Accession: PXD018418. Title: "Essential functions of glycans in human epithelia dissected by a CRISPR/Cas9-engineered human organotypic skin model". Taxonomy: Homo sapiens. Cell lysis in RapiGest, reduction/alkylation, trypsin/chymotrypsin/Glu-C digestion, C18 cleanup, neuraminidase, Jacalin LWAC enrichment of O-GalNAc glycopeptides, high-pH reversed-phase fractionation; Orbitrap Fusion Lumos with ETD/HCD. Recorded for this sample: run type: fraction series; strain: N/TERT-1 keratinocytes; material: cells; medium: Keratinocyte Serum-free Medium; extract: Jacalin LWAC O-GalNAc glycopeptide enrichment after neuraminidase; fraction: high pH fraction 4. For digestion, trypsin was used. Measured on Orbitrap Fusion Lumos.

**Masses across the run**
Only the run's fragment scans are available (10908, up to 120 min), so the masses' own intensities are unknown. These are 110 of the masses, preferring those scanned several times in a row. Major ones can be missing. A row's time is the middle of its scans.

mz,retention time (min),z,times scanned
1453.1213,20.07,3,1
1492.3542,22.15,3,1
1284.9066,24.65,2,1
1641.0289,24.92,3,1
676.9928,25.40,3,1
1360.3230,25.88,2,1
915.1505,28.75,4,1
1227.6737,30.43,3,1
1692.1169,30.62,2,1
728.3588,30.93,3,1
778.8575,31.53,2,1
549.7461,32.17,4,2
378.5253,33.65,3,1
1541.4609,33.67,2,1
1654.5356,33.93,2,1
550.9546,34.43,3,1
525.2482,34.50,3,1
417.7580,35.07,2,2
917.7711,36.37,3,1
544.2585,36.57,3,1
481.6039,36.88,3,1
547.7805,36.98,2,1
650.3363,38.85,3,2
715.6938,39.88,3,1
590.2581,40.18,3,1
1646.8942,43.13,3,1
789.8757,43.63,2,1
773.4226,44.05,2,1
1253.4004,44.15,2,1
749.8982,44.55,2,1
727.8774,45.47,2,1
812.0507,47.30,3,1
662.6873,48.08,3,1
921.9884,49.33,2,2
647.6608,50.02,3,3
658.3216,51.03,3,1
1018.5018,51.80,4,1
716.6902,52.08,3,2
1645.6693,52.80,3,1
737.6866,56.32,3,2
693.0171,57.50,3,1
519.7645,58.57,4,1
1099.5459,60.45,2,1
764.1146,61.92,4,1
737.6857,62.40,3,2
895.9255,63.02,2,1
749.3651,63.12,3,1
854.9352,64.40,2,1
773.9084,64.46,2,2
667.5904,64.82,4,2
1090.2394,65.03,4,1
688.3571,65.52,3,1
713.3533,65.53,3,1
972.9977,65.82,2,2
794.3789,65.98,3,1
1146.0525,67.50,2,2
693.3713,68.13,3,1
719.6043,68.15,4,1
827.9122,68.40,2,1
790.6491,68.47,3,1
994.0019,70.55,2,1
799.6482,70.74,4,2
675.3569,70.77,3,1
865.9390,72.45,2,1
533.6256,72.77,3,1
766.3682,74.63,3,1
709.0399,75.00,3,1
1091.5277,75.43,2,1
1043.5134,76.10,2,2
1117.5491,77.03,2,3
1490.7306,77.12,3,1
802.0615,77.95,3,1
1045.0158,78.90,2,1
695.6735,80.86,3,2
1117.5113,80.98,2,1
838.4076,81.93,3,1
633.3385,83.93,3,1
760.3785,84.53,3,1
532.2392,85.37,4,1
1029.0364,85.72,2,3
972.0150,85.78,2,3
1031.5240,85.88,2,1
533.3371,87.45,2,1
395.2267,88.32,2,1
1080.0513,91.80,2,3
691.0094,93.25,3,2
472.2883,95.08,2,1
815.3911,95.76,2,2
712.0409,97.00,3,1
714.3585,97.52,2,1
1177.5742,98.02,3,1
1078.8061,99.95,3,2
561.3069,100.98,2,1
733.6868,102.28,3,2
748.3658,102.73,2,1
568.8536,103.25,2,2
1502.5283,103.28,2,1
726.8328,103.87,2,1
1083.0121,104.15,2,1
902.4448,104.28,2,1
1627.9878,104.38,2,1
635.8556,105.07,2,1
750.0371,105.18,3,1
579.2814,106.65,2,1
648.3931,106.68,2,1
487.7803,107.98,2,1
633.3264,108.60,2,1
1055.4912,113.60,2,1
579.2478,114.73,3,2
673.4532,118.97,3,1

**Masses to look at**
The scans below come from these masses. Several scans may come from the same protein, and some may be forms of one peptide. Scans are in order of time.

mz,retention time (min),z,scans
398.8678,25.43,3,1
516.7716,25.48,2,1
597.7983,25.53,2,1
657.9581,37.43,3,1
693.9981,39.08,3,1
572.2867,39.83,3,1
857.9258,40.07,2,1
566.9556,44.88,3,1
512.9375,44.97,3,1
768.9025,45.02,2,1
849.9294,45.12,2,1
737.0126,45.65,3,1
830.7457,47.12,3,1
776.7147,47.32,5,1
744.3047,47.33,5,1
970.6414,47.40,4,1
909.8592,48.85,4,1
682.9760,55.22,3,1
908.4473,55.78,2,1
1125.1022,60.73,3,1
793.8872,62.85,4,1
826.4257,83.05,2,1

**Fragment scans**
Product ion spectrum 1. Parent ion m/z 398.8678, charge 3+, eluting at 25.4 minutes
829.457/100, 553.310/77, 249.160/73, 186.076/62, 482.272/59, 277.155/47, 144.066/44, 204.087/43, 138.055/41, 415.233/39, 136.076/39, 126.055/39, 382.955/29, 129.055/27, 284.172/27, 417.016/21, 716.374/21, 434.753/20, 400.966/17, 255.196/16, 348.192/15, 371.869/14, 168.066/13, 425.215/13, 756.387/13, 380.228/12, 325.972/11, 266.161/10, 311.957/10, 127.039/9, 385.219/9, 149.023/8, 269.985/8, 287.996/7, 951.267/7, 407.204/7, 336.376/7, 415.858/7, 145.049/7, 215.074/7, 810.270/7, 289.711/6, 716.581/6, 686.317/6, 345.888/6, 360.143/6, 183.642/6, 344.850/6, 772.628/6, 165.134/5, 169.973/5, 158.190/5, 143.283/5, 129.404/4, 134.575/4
Proposed peptide: LYAPT(O-HexNAc1Hex1)HK, probable
Protein: Golgi integral membrane protein 4 (GOLIM4, O00461)
Fragment ions: {"Imm-Y": 136.076, "HexNAc fragment oxonium": 138.055, "HexNAc fragment oxonium": 144.066, "HexNAc-2H2O oxonium": 168.066, "HexNAc-H2O oxonium": 186.076, "HexNAc oxonium": 204.087, "a2": 249.160, "y2-H2O": 266.161, "b2": 277.155, "y2": 284.172, "Y1+++": 344.850, "b3": 348.192, "y3": 385.219, "int. APTH": 407.204, "Y0++": 415.233, "y4": 482.272, "y5": 553.310, "y6": 716.374, "Y0": 829.457}

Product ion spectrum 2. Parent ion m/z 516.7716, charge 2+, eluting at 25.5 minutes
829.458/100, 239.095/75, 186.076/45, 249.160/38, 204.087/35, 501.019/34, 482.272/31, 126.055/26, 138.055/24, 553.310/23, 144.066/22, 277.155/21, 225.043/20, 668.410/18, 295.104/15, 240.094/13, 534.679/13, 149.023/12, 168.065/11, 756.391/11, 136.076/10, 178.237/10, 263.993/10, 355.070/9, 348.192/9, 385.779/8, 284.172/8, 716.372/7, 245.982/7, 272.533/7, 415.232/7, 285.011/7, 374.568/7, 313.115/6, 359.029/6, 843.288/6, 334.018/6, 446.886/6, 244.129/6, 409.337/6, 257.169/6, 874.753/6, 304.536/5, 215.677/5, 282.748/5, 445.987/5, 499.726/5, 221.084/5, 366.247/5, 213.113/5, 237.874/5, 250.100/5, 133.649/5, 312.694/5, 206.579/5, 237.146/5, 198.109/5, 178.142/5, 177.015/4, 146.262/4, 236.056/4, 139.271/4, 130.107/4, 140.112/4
Proposed peptide: LYAPT(O-HexNAc1)HK, probable
Protein: Golgi integral membrane protein 4 (GOLIM4, O00461)
Fragment ions: {"Imm-Y": 136.076, "HexNAc fragment oxonium": 138.055, "HexNAc fragment oxonium": 144.066, "HexNAc-2H2O oxonium": 168.065, "HexNAc-H2O oxonium": 186.076, "HexNAc oxonium": 204.087, "a2": 249.160, "b2": 277.155, "y2": 284.172, "b3": 348.192, "Y0++": 415.232, "y4": 482.272, "y5": 553.310, "y6": 716.372, "Y0": 829.458}

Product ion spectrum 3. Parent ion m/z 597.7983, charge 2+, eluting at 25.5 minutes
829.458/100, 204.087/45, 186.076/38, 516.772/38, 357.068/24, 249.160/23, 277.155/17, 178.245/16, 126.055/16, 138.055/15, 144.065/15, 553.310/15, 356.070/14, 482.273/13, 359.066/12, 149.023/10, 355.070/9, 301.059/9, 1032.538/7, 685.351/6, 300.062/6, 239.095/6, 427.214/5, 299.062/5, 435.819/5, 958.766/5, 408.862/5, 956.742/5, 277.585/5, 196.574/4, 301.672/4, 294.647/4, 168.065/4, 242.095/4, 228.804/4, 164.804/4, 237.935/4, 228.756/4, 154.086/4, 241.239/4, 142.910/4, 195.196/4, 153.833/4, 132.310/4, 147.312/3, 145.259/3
Proposed peptide: unassigned

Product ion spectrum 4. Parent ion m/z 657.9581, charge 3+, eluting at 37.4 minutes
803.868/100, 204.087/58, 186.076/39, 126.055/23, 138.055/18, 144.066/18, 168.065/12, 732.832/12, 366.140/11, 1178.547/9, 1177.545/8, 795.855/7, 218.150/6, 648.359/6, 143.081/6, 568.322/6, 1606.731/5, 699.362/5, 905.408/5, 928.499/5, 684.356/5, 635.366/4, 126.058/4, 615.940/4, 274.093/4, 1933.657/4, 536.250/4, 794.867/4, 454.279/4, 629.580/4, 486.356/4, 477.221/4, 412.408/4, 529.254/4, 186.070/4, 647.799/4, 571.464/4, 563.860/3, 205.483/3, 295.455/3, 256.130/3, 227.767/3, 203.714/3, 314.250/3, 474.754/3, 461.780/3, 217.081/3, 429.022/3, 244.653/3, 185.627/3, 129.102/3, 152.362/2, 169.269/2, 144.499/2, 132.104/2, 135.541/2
Proposed peptide: AAASESNNYMNHVAK, carrying O-linked sugar of composition HexNAc1Hex1 (+365.132 Da) at an undetermined site, probable
Protein: D-glucuronyl C5-epimerase (GLCE, O94923)
Fragment ions: {"y1-H2O": 129.102, "HexNAc fragment oxonium": 138.055, "b2": 143.081, "HexNAc fragment oxonium": 144.066, "HexNAc-2H2O oxonium": 168.065, "HexNAc-H2O oxonium": 186.076, "HexNAc oxonium": 204.087, "int. SE": 217.081, "y2": 218.150, "HexHexNAc oxonium": 366.140, "y4": 454.279, "Y0+++": 536.250, "y5": 568.322, "y6": 699.362, "y13++": 732.832, "Y0++": 803.868, "Y1++": 905.408, "y10": 1177.545, "y10 iso1": 1178.547, "Y0": 1606.731}

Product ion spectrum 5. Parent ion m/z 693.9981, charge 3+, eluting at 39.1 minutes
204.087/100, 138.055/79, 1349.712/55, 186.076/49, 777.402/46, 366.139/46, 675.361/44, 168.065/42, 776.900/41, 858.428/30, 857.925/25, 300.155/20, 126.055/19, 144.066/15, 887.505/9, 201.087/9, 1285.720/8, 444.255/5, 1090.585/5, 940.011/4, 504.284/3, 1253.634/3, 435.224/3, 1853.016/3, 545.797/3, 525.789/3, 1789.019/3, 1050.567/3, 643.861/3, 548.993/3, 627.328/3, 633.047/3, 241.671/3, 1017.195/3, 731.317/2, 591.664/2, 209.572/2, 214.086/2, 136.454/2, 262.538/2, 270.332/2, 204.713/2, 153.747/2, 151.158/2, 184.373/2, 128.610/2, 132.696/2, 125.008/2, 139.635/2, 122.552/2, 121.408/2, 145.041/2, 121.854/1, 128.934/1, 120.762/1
Proposed peptide: no peptide assigned

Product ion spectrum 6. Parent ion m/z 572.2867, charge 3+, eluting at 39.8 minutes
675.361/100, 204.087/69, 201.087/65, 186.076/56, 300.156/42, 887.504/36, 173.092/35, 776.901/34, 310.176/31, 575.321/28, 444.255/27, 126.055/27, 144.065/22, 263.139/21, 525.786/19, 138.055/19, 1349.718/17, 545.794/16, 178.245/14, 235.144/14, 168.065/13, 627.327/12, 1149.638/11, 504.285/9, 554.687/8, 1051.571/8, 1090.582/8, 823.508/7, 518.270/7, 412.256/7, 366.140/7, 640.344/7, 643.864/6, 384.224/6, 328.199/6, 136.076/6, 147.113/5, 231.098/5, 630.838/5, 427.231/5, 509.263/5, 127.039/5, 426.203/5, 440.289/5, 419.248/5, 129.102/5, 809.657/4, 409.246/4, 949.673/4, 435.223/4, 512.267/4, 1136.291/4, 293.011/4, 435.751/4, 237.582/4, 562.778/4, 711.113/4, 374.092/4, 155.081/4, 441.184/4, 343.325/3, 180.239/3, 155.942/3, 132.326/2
Proposed peptide: AEVYPS(O-HexNAc1Hex1)AKPM(ox)IK, probable
Protein: Golgi integral membrane protein 4 (GOLIM4, O00461)
Fragment ions: {"y1-H2O": 129.102, "Imm-Y": 136.076, "HexNAc fragment oxonium": 138.055, "HexNAc fragment oxonium": 144.065, "y1": 147.113, "HexNAc-2H2O oxonium": 168.065, "a2": 173.092, "HexNAc-H2O oxonium": 186.076, "b2": 201.087, "HexNAc oxonium": 204.087, "int. VY-CO": 235.144, "int. VY": 263.139, "b3": 300.156, "HexHexNAc oxonium": 366.140, "int. PSAK": 384.224, "y8-CH4SO++": 412.256, "y4-CH4SO": 440.289, "y8++": 444.255, "y4": 504.285, "Y1+++": 518.270, "y9++": 525.786, "y10++": 575.321, "y11-H2O++": 630.838, "Y0++": 675.361, "Y1++": 776.901, "y8-CH4SO": 823.508, "y8": 887.504, "y10": 1149.638, "Y0": 1349.718}

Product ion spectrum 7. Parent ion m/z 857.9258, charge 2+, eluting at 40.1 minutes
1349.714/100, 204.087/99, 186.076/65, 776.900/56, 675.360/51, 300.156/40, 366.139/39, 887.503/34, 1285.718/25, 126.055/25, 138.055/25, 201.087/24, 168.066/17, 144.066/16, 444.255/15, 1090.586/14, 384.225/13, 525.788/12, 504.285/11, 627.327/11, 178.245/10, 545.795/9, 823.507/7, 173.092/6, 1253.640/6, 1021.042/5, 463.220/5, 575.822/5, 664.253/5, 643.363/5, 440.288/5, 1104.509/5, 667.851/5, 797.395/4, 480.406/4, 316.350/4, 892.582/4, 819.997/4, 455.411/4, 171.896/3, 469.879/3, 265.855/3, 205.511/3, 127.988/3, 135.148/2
Proposed peptide: no peptide assigned

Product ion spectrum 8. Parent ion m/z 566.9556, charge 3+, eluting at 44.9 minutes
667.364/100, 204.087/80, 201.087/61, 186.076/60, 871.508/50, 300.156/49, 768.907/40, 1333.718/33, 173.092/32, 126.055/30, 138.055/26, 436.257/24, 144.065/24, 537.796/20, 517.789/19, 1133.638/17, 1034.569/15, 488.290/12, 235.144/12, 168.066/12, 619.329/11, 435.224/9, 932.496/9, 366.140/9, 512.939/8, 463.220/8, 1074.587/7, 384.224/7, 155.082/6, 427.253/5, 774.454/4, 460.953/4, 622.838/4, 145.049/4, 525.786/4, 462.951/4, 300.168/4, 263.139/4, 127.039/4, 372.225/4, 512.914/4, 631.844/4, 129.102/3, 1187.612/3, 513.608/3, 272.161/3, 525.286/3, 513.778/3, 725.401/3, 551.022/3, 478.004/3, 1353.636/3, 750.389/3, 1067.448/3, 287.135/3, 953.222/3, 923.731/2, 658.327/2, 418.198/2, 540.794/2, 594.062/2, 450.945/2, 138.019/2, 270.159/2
Proposed peptide: AEVYPS(O-HexNAc1Hex1)AKPMIK, probable
Protein: Golgi integral membrane protein 4 (GOLIM4, O00461)
Fragment ions: {"y1-H2O": 129.102, "HexNAc fragment oxonium": 138.055, "HexNAc fragment oxonium": 144.065, "HexNAc-2H2O oxonium": 168.066, "a2": 173.092, "HexNAc-H2O oxonium": 186.076, "b2": 201.087, "HexNAc oxonium": 204.087, "int. VY-CO": 235.144, "int. VY": 263.139, "a3": 272.161, "b3": 300.156, "HexHexNAc oxonium": 366.140, "int. PSAK": 384.224, "y8-H2O++": 427.253, "a4": 435.224, "y8++": 436.257, "b4": 463.220, "y4": 488.290, "Y1+++": 512.939, "y9++": 517.789, "y11-H2O++": 622.838, "y11++": 631.844, "Y0++": 667.364, "Y1++": 768.907, "y7": 774.454, "y8": 871.508, "y9": 1034.569, "y10": 1133.638, "b11": 1187.612, "Y0": 1333.718}

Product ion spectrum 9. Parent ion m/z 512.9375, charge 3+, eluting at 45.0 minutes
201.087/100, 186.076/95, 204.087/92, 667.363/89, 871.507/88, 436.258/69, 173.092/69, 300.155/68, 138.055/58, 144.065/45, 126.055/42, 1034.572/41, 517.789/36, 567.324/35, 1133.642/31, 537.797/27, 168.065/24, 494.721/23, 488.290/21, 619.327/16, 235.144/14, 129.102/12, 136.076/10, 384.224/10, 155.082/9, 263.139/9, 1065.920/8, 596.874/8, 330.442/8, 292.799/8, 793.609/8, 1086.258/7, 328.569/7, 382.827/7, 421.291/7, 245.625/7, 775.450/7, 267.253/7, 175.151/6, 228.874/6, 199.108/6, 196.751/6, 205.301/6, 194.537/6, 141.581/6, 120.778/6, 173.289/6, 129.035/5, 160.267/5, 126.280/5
Proposed peptide: unassigned

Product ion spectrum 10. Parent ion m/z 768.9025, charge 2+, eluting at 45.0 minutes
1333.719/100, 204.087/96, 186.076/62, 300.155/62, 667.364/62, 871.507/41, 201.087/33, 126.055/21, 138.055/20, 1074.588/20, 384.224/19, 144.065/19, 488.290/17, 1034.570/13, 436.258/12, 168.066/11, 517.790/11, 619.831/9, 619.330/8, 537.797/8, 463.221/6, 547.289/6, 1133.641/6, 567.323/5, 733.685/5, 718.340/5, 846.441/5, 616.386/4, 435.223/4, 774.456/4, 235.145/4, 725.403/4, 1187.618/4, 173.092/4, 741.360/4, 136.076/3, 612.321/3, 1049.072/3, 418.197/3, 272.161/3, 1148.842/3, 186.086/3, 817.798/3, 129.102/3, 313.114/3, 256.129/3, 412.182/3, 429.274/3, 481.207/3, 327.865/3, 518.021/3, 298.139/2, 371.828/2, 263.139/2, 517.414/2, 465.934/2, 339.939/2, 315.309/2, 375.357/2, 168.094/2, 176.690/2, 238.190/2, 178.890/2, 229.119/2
Proposed peptide: AEVYPS(O-HexNAc1)AKPMIK, probable
Protein: Golgi integral membrane protein 4 (GOLIM4, O00461)
Fragment ions: {"y1-H2O": 129.102, "Imm-Y": 136.076, "HexNAc fragment oxonium": 138.055, "HexNAc fragment oxonium": 144.065, "HexNAc-2H2O oxonium": 168.066, "a2": 173.092, "HexNAc-H2O oxonium": 186.076, "b2": 201.087, "HexNAc oxonium": 204.087, "int. EV": 229.119, "int. VY-CO": 235.145, "int. PSA": 256.129, "int. VY": 263.139, "a3": 272.161, "b3": 300.155, "int. PSAK": 384.224, "a4": 435.223, "y8++": 436.258, "b4": 463.221, "y4": 488.290, "y9++": 517.790, "y10++": 567.323, "int. PSAKPM": 612.321, "y5": 616.386, "Y0++": 667.364, "b7": 718.340, "y7": 774.456, "b8": 846.441, "y8": 871.507, "y9": 1034.570, "y10": 1133.641, "b11": 1187.618, "Y0": 1333.719}

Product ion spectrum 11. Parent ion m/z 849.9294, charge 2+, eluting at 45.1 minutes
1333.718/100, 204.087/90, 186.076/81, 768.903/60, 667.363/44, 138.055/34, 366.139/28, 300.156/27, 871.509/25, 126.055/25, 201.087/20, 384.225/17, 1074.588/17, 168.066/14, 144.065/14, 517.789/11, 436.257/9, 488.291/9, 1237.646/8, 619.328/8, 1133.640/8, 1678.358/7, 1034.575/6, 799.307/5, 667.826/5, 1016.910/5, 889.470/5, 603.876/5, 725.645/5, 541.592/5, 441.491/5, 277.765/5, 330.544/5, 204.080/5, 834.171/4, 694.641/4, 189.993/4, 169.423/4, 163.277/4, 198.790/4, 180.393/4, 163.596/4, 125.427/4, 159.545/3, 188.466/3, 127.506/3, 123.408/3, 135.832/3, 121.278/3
Proposed peptide: none found

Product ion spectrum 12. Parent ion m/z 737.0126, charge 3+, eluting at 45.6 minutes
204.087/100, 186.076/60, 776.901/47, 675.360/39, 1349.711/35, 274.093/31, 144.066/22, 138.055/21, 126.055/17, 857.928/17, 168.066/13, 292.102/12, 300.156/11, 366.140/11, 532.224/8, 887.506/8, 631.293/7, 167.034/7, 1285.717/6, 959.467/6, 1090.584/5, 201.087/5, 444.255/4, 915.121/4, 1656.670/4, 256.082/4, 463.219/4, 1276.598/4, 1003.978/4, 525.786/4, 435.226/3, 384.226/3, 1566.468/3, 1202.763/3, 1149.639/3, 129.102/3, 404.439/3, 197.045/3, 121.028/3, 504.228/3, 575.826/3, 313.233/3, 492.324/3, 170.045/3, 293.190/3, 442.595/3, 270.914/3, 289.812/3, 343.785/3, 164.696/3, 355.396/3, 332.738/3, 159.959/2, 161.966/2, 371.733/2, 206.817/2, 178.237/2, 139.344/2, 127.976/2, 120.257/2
Proposed peptide: unidentified

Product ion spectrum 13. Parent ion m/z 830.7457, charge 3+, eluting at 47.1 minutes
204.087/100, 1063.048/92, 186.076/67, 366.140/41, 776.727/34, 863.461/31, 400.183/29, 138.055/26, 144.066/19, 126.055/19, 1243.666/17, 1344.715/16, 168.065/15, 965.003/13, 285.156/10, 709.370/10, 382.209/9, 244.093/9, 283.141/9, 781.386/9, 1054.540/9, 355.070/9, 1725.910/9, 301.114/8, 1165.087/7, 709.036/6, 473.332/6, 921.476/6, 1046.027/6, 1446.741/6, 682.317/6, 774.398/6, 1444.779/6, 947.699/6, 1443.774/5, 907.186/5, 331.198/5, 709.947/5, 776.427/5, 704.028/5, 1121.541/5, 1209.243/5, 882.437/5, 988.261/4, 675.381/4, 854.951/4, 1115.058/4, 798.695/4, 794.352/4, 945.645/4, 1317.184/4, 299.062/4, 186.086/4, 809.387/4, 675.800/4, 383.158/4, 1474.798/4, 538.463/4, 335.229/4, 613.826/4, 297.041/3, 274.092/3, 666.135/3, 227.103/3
Proposed peptide: VGQDPNAVTPEQLTTSRPSK, carrying O-linked sugar of composition HexNAc1Hex1 (+365.132 Da) at an undetermined site, probable
Protein: Ephrin-B1 (EFNB1, P98172)
Fragment ions: {"HexNAc fragment oxonium": 138.055, "HexNAc fragment oxonium": 144.066, "HexNAc-2H2O oxonium": 168.065, "HexNAc-H2O oxonium": 186.076, "int. GQ": 186.086, "HexNAc oxonium": 204.087, "int. PE": 227.103, "int. QD": 244.093, "int. PNA": 283.141, "b3": 285.156, "int. GQD": 301.114, "y3": 331.198, "HexHexNAc oxonium": 366.140, "int. PNAV": 382.209, "b4-NH3": 383.158, "b4": 400.183, "y11-NH3++": 613.826, "y6": 675.381, "b7": 682.317, "Y0+++": 709.036, "Y0+++ iso1": 709.370, "y7": 776.427, "Y1+++": 776.727, "b8": 781.386, "y16-NH3++": 854.951, "y16++": 863.461, "b9": 882.437, "Y0++": 1063.048, "y11": 1243.666, "y12": 1344.715, "y13": 1443.774, "y13 iso1": 1444.779, "y16": 1725.910}

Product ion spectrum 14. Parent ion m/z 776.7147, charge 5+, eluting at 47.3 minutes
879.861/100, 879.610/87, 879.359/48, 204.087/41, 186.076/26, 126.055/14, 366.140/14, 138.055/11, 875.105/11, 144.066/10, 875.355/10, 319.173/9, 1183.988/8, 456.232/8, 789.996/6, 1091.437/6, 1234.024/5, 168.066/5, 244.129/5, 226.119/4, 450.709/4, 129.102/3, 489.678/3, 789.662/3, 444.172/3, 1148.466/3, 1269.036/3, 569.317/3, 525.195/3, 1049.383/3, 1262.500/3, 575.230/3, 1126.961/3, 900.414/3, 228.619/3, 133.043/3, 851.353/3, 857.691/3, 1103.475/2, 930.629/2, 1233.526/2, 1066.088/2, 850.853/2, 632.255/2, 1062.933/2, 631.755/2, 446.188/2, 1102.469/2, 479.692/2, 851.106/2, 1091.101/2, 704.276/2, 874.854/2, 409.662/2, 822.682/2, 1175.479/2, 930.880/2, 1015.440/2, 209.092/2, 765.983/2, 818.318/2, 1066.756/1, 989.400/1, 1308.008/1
Proposed peptide: DKSDEENC(cam)AVATC(cam)RPDEFQC(cam)SDGNC(cam)IHGSR + O-linked sugar of composition HexNAc1Hex1 (+365.132 Da) (site open), probable
Protein: Low-density lipoprotein receptor (LDLR, P01130)
Fragment ions: {"Imm-C(cam)": 133.043, "HexNAc fragment oxonium": 138.055, "HexNAc fragment oxonium": 144.066, "HexNAc-2H2O oxonium": 168.066, "HexNAc-H2O oxonium": 186.076, "HexNAc oxonium": 204.087, "b2-H2O": 226.119, "y4++": 228.619, "b2": 244.129, "y3": 319.173, "HexHexNAc oxonium": 366.140, "b7++": 409.662, "b4": 446.188, "y8++": 450.709, "y4": 456.232, "b8++": 489.678, "b9++": 525.195, "y5": 569.317, "b5": 575.230, "y11++": 631.755, "y11++ iso1": 632.255, "b6": 704.276, "y19+++": 765.983, "y20+++": 789.662, "y20+++ iso1": 789.996, "b7": 818.318, "y21+++": 822.682, "Y0++++": 879.359, "Y0++++ iso1": 879.610, "Y0++++ iso2": 879.861, "y8": 900.414, "y16-H2O++": 930.880, "b17++": 989.400, "y9": 1015.440, "b9": 1049.383, "b18++": 1062.933, "b27+++": 1066.088, "y28+++": 1091.101, "y28+++ iso1": 1091.437, "y10": 1102.469, "y10 iso1": 1103.475, "b19++": 1126.961, "y20-NH3++": 1175.479, "y20++": 1183.988, "y21++": 1233.526, "y21++ iso1": 1234.024, "y11": 1262.500, "y22++": 1269.036, "b22++": 1308.008}

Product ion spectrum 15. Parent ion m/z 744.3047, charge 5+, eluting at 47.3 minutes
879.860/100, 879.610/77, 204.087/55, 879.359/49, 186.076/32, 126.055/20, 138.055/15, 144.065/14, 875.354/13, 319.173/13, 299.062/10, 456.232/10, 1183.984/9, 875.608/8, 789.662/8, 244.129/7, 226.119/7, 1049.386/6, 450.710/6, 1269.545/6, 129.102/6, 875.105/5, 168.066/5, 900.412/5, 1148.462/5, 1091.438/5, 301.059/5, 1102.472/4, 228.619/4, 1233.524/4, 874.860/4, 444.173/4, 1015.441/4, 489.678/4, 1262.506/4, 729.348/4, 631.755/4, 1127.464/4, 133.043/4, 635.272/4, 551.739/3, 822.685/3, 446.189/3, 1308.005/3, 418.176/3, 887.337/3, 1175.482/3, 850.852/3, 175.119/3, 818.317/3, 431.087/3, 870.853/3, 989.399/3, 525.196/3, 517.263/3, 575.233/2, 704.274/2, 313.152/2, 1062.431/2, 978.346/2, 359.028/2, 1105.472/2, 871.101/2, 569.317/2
Proposed peptide: DKSDEENC(cam)AVATC(cam)RPDEFQC(cam)SDGNC(cam)IHGSR with O-linked sugar of composition HexNAc1 (+203.079 Da); the site is not settled, probable
Protein: Low-density lipoprotein receptor (LDLR, P01130)
Fragment ions: {"Imm-C(cam)": 133.043, "HexNAc fragment oxonium": 138.055, "HexNAc fragment oxonium": 144.065, "HexNAc-2H2O oxonium": 168.066, "y1": 175.119, "HexNAc-H2O oxonium": 186.076, "HexNAc oxonium": 204.087, "b2-H2O": 226.119, "y4++": 228.619, "b2": 244.129, "b3-H2O": 313.152, "y3": 319.173, "b4": 446.189, "y8++": 450.710, "y4": 456.232, "b8++": 489.678, "b9++": 525.196, "y10++": 551.739, "y5": 569.317, "b5": 575.233, "y11++": 631.755, "b6": 704.274, "y6": 729.348, "y20+++": 789.662, "b7": 818.317, "y21+++": 822.685, "Y0++++": 879.359, "Y0++++ iso1": 879.610, "Y0++++ iso2": 879.860, "y8": 900.412, "b8": 978.346, "b17++": 989.399, "y9": 1015.441, "b9": 1049.386, "y10": 1102.472, "b10": 1148.462, "y20-NH3++": 1175.482, "y20++": 1183.984, "y21++": 1233.524, "y11": 1262.506, "b22++": 1308.005}

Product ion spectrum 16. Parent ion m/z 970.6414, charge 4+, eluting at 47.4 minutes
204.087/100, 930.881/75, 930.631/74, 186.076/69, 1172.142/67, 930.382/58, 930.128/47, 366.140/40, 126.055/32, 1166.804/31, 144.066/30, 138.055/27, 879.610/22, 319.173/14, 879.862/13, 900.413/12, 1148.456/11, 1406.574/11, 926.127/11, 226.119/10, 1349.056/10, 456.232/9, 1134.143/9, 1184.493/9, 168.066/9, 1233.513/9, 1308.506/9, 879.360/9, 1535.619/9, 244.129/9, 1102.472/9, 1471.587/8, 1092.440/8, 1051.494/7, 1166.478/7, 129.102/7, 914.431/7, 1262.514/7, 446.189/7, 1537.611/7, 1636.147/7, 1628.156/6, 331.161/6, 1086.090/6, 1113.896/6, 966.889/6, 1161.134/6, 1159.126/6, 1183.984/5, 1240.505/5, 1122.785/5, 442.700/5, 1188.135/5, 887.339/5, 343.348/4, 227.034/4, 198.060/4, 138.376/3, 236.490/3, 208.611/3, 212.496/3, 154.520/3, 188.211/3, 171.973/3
Proposed peptide: DKSDEENC(cam)AVATC(cam)RPDEFQC(cam)SDGNC(cam)IHGSR with O-linked sugar of composition HexNAc1Hex1 (+365.132 Da); the site is not settled, probable
Protein: Low-density lipoprotein receptor (LDLR, P01130)
Fragment ions: {"HexNAc fragment oxonium": 138.055, "HexNAc fragment oxonium": 144.066, "HexNAc-2H2O oxonium": 168.066, "HexNAc-H2O oxonium": 186.076, "HexNAc oxonium": 204.087, "b2-H2O": 226.119, "b2": 244.129, "y3": 319.173, "b3": 331.161, "HexHexNAc oxonium": 366.140, "b4": 446.189, "y4": 456.232, "Y0++++": 879.360, "Y0++++ iso1": 879.610, "Y0++++ iso2": 879.862, "y8": 900.413, "Y1++++": 930.128, "Y1++++ iso1": 930.382, "Y1++++ iso2": 930.631, "y16-H2O++": 930.881, "y10": 1102.472, "b10": 1148.456, "Y0+++": 1172.142, "y20++": 1183.984, "y20++ iso1": 1184.493, "y21++": 1233.513, "y11": 1262.514, "y23++": 1349.056, "y28++": 1636.147}

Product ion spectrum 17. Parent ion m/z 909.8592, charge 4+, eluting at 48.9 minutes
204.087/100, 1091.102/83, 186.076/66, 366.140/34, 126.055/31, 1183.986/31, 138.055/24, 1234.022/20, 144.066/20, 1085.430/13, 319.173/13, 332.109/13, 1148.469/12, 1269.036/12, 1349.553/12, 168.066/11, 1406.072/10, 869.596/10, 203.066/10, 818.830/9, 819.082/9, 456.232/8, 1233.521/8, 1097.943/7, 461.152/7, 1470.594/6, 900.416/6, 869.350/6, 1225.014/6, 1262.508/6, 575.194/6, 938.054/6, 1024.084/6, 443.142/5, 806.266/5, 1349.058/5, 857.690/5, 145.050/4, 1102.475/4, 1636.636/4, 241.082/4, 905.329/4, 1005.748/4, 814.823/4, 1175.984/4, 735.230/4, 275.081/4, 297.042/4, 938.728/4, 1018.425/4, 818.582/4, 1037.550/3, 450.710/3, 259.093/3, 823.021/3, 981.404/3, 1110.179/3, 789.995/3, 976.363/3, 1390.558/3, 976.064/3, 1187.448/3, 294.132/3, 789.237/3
Proposed peptide: SDEENC(cam)AVATC(cam)RPDEFQC(cam)SDGNC(cam)IHGSR + O-linked sugar of composition HexNAc1Hex1 (+365.132 Da) (site open), probable
Protein: Low-density lipoprotein receptor (LDLR, P01130)
Fragment ions: {"HexNAc fragment oxonium": 138.055, "HexNAc fragment oxonium": 144.066, "HexNAc-2H2O oxonium": 168.066, "HexNAc-H2O oxonium": 186.076, "b2": 203.066, "HexNAc oxonium": 204.087, "int. EE-H2O": 241.082, "int. EE": 259.093, "int. NC(cam)": 275.081, "y3": 319.173, "b3": 332.109, "HexHexNAc oxonium": 366.140, "b4-H2O": 443.142, "y8++": 450.710, "y4": 456.232, "b4": 461.152, "b5": 575.194, "b6": 735.230, "b7-NH3": 789.237, "b7": 806.266, "Y0++++": 818.582, "Y0++++ iso1": 818.830, "Y0++++ iso2": 819.082, "Y1++++": 869.350, "Y1++++ iso1": 869.596, "y8": 900.416, "b8": 905.329, "b9": 976.363, "b18++": 1085.430, "Y0+++": 1091.102, "y18++": 1097.943, "y10": 1102.475, "y19++": 1148.469, "y20++": 1183.986, "y21-NH3++": 1225.014, "y21++": 1233.521, "y21++ iso1": 1234.022, "y11": 1262.508, "y22++": 1269.036, "y23++": 1349.058, "y23++ iso1": 1349.553, "y12": 1390.558, "y24++": 1406.072, "y25++": 1470.594}

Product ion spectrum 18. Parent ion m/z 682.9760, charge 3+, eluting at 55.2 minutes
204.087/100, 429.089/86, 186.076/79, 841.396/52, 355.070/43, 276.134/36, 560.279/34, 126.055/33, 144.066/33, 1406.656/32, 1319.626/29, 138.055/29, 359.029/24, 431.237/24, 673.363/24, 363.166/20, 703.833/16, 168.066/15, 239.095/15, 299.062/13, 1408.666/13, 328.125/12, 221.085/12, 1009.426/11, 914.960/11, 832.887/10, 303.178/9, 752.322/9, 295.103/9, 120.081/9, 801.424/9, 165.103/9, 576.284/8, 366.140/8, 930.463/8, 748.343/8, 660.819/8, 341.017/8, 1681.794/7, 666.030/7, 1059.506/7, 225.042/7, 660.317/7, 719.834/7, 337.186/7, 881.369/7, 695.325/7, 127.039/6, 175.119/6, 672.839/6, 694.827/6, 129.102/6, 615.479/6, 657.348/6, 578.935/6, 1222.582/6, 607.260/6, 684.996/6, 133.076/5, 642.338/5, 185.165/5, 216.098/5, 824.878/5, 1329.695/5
Proposed peptide: FQS(O-HexNAc1Hex1)PYEEQLEQQR, probable
Protein: Golgi integral membrane protein 4 (GOLIM4, O00461)
Fragment ions: {"Imm-F": 120.081, "HexNAc fragment oxonium": 138.055, "HexNAc fragment oxonium": 144.066, "HexNAc-2H2O oxonium": 168.066, "y1": 175.119, "HexNAc-H2O oxonium": 186.076, "HexNAc oxonium": 204.087, "int. QS": 216.098, "b2": 276.134, "y2": 303.178, "y5++": 337.186, "b3": 363.166, "HexHexNAc oxonium": 366.140, "y3": 431.237, "y4": 560.279, "y10++": 660.317, "y10++ iso1": 660.819, "y5": 673.363, "y11-H2O++": 694.827, "y11-NH3++": 695.325, "y11++": 703.833, "b6": 752.322, "y6": 801.424, "Y0++": 841.396, "b7": 881.369, "y7": 930.463, "b8": 1009.426, "y8": 1059.506, "y9": 1222.582, "y10": 1319.626, "y11": 1406.656, "Y0": 1681.794}

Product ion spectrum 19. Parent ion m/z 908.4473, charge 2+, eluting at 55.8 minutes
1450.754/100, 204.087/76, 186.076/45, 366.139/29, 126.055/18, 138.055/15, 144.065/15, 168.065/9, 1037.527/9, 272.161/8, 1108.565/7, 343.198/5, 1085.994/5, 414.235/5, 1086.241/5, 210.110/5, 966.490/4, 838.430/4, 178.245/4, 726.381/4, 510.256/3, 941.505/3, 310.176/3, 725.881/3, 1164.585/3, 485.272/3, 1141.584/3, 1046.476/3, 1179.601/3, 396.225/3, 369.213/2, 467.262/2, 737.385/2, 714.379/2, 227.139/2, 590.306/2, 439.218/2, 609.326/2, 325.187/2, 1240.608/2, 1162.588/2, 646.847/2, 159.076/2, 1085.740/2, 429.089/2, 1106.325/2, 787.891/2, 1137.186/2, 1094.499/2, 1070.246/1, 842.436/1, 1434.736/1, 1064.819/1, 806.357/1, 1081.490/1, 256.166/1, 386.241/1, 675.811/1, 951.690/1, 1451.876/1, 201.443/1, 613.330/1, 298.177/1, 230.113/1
Proposed peptide: SALAAAQTQVAEYK and O-linked sugar of composition HexNAc1Hex1 (+365.132 Da), position not fixed by the fragments, probable
Protein: Golgi integral membrane protein 4 (GOLIM4, O00461)
Fragment ions: {"HexNAc fragment oxonium": 138.055, "HexNAc fragment oxonium": 144.065, "b2": 159.076, "HexNAc-2H2O oxonium": 168.065, "HexNAc-H2O oxonium": 186.076, "HexNAc oxonium": 204.087, "int. QT": 230.113, "int. ALA": 256.166, "b3": 272.161, "y2": 310.176, "b4-H2O": 325.187, "b4": 343.198, "HexHexNAc oxonium": 366.139, "a5": 386.241, "b5-H2O": 396.225, "b5": 414.235, "y3": 439.218, "b6-H2O": 467.262, "b6": 485.272, "y4": 510.256, "y11++": 590.306, "y5": 609.326, "b7": 613.330, "y12++": 646.847, "b8": 714.379, "Y0++": 725.881, "Y0++ iso1": 726.381, "y6": 737.385, "y7": 838.430, "b9": 842.436, "b10": 941.505, "y8": 966.490, "y9": 1037.527, "y10": 1108.565, "b12": 1141.584, "y11": 1179.601, "Y0": 1450.754}

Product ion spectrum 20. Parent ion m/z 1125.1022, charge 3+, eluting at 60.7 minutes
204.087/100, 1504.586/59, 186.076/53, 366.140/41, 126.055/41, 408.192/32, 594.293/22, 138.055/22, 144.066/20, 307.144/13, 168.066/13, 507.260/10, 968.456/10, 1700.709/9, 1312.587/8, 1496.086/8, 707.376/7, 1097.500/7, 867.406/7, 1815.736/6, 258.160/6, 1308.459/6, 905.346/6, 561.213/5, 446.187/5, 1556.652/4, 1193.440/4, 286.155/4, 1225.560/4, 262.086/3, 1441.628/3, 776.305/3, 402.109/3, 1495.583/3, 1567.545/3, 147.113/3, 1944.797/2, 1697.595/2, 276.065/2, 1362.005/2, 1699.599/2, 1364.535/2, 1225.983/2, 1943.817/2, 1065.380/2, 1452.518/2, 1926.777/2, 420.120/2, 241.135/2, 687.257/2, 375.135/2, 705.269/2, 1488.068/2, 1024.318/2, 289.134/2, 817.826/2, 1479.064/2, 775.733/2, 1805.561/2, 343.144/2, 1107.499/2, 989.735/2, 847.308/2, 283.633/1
Proposed peptide: WVC(cam)DGSAEC(cam)QDGSDESQETC(cam)LSVTC(cam)K plus O-linked sugar of composition HexNAc1Hex1 (+365.132 Da), site not determined, probable
Protein: Low-density lipoprotein receptor (LDLR, P01130)
Fragment ions: {"HexNAc fragment oxonium": 138.055, "HexNAc fragment oxonium": 144.066, "y1": 147.113, "HexNAc-2H2O oxonium": 168.066, "HexNAc-H2O oxonium": 186.076, "HexNAc oxonium": 204.087, "a2": 258.160, "int. TC(cam)": 262.086, "int. C(cam)D": 276.065, "b2": 286.155, "y5-NH3++": 289.134, "y2": 307.144, "HexHexNAc oxonium": 366.140, "int. VC(cam)D": 375.135, "y3": 408.192, "int. C(cam)DGS": 420.120, "b3": 446.187, "y4": 507.260, "b4": 561.213, "y5": 594.293, "b6-H2O": 687.257, "b6": 705.269, "y6": 707.376, "b7": 776.305, "y7": 867.406, "b8": 905.346, "y8": 968.456, "b9": 1065.380, "y9": 1097.500, "b10": 1193.440, "y10": 1225.560, "b11": 1308.459, "y11": 1312.587, "y24++": 1362.005, "y12": 1441.628, "b13": 1452.518, "Y0++": 1504.586, "y13": 1556.652, "b14": 1567.545, "y15": 1700.709, "y16": 1815.736, "y17-NH3": 1926.777}

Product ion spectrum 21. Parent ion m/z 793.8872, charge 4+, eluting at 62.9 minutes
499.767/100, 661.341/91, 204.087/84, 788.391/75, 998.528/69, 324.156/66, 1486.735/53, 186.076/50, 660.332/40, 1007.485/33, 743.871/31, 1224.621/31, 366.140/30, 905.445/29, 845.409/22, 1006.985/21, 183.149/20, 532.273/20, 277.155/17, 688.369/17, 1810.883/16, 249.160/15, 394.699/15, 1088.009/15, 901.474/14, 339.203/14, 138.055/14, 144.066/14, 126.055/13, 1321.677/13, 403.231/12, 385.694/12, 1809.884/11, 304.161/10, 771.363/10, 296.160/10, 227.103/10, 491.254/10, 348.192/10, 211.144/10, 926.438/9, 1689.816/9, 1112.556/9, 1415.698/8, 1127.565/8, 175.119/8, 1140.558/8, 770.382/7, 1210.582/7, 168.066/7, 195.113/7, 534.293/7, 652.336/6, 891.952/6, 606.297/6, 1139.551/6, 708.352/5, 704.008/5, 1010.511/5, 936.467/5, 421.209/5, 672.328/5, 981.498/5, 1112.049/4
Proposed peptide: LYAPT(O-HexNAc1Hex1)HKEAEFQAPPEPIQQEVER, probable
Protein: Golgi integral membrane protein 4 (GOLIM4, O00461)
Fragment ions: {"HexNAc fragment oxonium": 138.055, "HexNAc fragment oxonium": 144.066, "HexNAc-2H2O oxonium": 168.066, "y1": 175.119, "int. PI-CO": 183.149, "HexNAc-H2O oxonium": 186.076, "int. PP": 195.113, "HexNAc oxonium": 204.087, "int. PI": 211.144, "int. PE": 227.103, "a2": 249.160, "b2": 277.155, "y2": 304.161, "int. PPE": 324.156, "int. PIQ": 339.203, "b3": 348.192, "HexHexNAc oxonium": 366.140, "y6-H2O++": 385.694, "y6++": 394.699, "y3": 403.231, "int. PPEP": 421.209, "y8-NH3++": 491.254, "y8++": 499.767, "y4": 532.273, "int. PPEPI": 534.293, "y11-H2O++": 652.336, "y5": 660.332, "y11++": 661.341, "b12++": 708.352, "b13++": 743.871, "y6-H2O": 770.382, "y6-NH3": 771.363, "y6": 788.391, "y7": 901.474, "b16++": 905.445, "Y0+++": 936.467, "y8-NH3": 981.498, "y8": 998.528, "b18++": 1010.511, "y9": 1127.565, "y10": 1224.621, "y11": 1321.677, "b12": 1415.698, "b13": 1486.735, "b16": 1809.884, "b16 iso1": 1810.883}

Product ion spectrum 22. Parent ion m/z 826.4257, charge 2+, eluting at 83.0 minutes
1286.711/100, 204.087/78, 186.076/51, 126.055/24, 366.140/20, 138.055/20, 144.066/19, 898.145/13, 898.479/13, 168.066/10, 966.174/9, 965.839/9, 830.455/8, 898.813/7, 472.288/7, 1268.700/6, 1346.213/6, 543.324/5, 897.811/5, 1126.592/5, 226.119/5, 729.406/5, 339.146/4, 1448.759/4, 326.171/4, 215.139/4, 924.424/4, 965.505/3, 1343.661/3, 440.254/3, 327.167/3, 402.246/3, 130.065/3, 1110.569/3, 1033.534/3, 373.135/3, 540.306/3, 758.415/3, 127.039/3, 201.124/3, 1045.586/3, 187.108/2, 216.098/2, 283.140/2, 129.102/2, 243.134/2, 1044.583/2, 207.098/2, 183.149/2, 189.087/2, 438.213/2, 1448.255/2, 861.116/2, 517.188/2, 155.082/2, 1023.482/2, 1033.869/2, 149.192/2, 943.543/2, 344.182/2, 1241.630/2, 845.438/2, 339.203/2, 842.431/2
Proposed peptide: ELTITWAPLSR with O-linked sugar of composition HexNAc1Hex1 (+365.132 Da); the site is not settled, probable
Protein: Contactin-1 (CNTN1, Q12860)
Fragment ions: {"HexNAc fragment oxonium": 138.055, "HexNAc fragment oxonium": 144.066, "HexNAc-2H2O oxonium": 168.066, "HexNAc-H2O oxonium": 186.076, "int. LS": 201.124, "HexNAc oxonium": 204.087, "a2": 215.139, "b2": 243.134, "b3-H2O": 326.171, "b3": 344.182, "HexHexNAc oxonium": 366.140, "y4": 472.288, "b5-H2O": 540.306, "y5": 543.324, "y6": 729.406, "y7": 830.455, "y8": 943.543, "y9": 1044.583, "y9 iso1": 1045.586, "Y0": 1286.711}

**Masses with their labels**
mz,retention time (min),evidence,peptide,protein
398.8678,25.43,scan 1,LYAPT(O-HexNAc1Hex1)HK,GOLIM4
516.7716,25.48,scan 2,LYAPT(O-HexNAc1)HK,GOLIM4
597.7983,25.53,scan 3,unknown,-
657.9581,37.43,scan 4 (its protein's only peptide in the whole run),AAASESNNYMNHVAK with O-linked sugar of composition HexNAc1Hex1 (+365.132 Da) (unlocalised),GLCE (rests on one peptide)
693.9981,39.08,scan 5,unknown,-
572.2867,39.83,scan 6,AEVYPS(O-HexNAc1Hex1)AKPM(ox)IK,GOLIM4
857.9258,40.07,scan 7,unknown,-
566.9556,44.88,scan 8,AEVYPS(O-HexNAc1Hex1)AKPMIK,GOLIM4
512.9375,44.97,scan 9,unknown,-
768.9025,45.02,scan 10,AEVYPS(O-HexNAc1)AKPMIK,GOLIM4
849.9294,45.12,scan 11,unknown,-
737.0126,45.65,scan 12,unknown,-
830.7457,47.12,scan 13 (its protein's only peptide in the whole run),VGQDPNAVTPEQLTTSRPSK with O-linked sugar of composition HexNAc1Hex1 (+365.132 Da); the site is not settled,EFNB1 (rests on one peptide)
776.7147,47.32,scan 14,DKSDEENC(cam)AVATC(cam)RPDEFQC(cam)SDGNC(cam)IHGSR with O-linked sugar of composition HexNAc1Hex1 (+365.132 Da) (unlocalised),LDLR
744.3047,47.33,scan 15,"DKSDEENC(cam)AVATC(cam)RPDEFQC(cam)SDGNC(cam)IHGSR, carrying O-linked sugar of composition HexNAc1 (+203.079 Da) at an undetermined site",LDLR
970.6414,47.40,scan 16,"DKSDEENC(cam)AVATC(cam)RPDEFQC(cam)SDGNC(cam)IHGSR plus O-linked sugar of composition HexNAc1Hex1 (+365.132 Da), site not determined",LDLR
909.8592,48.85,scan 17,"SDEENC(cam)AVATC(cam)RPDEFQC(cam)SDGNC(cam)IHGSR, carrying O-linked sugar of composition HexNAc1Hex1 (+365.132 Da) at an undetermined site",LDLR
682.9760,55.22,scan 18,FQS(O-HexNAc1Hex1)PYEEQLEQQR,GOLIM4
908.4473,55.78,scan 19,"SALAAAQTQVAEYK plus O-linked sugar of composition HexNAc1Hex1 (+365.132 Da), site not determined",GOLIM4
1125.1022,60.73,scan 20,"WVC(cam)DGSAEC(cam)QDGSDESQETC(cam)LSVTC(cam)K plus O-linked sugar of composition HexNAc1Hex1 (+365.132 Da), site not determined",LDLR
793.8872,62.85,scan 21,LYAPT(O-HexNAc1Hex1)HKEAEFQAPPEPIQQEVER,GOLIM4
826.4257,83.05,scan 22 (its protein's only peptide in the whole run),ELTITWAPLSR + O-linked sugar of composition HexNAc1Hex1 (+365.132 Da) (site open),CNTN1 (rests on one peptide)

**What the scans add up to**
- Scans 1, 2, 6, 8, 10, 18, 19 and 21: 5 peptides of Golgi integral membrane protein 4 (GOLIM4, O00461). These scans cover residues 222-235, 304-327 and 391-415 of its 696 residues.
- Scans 14, 15, 16, 17 and 20: 3 peptides of Low-density lipoprotein receptor (LDLR, P01130). These scans cover residues 44-69 and 224-253 of its 860 residues.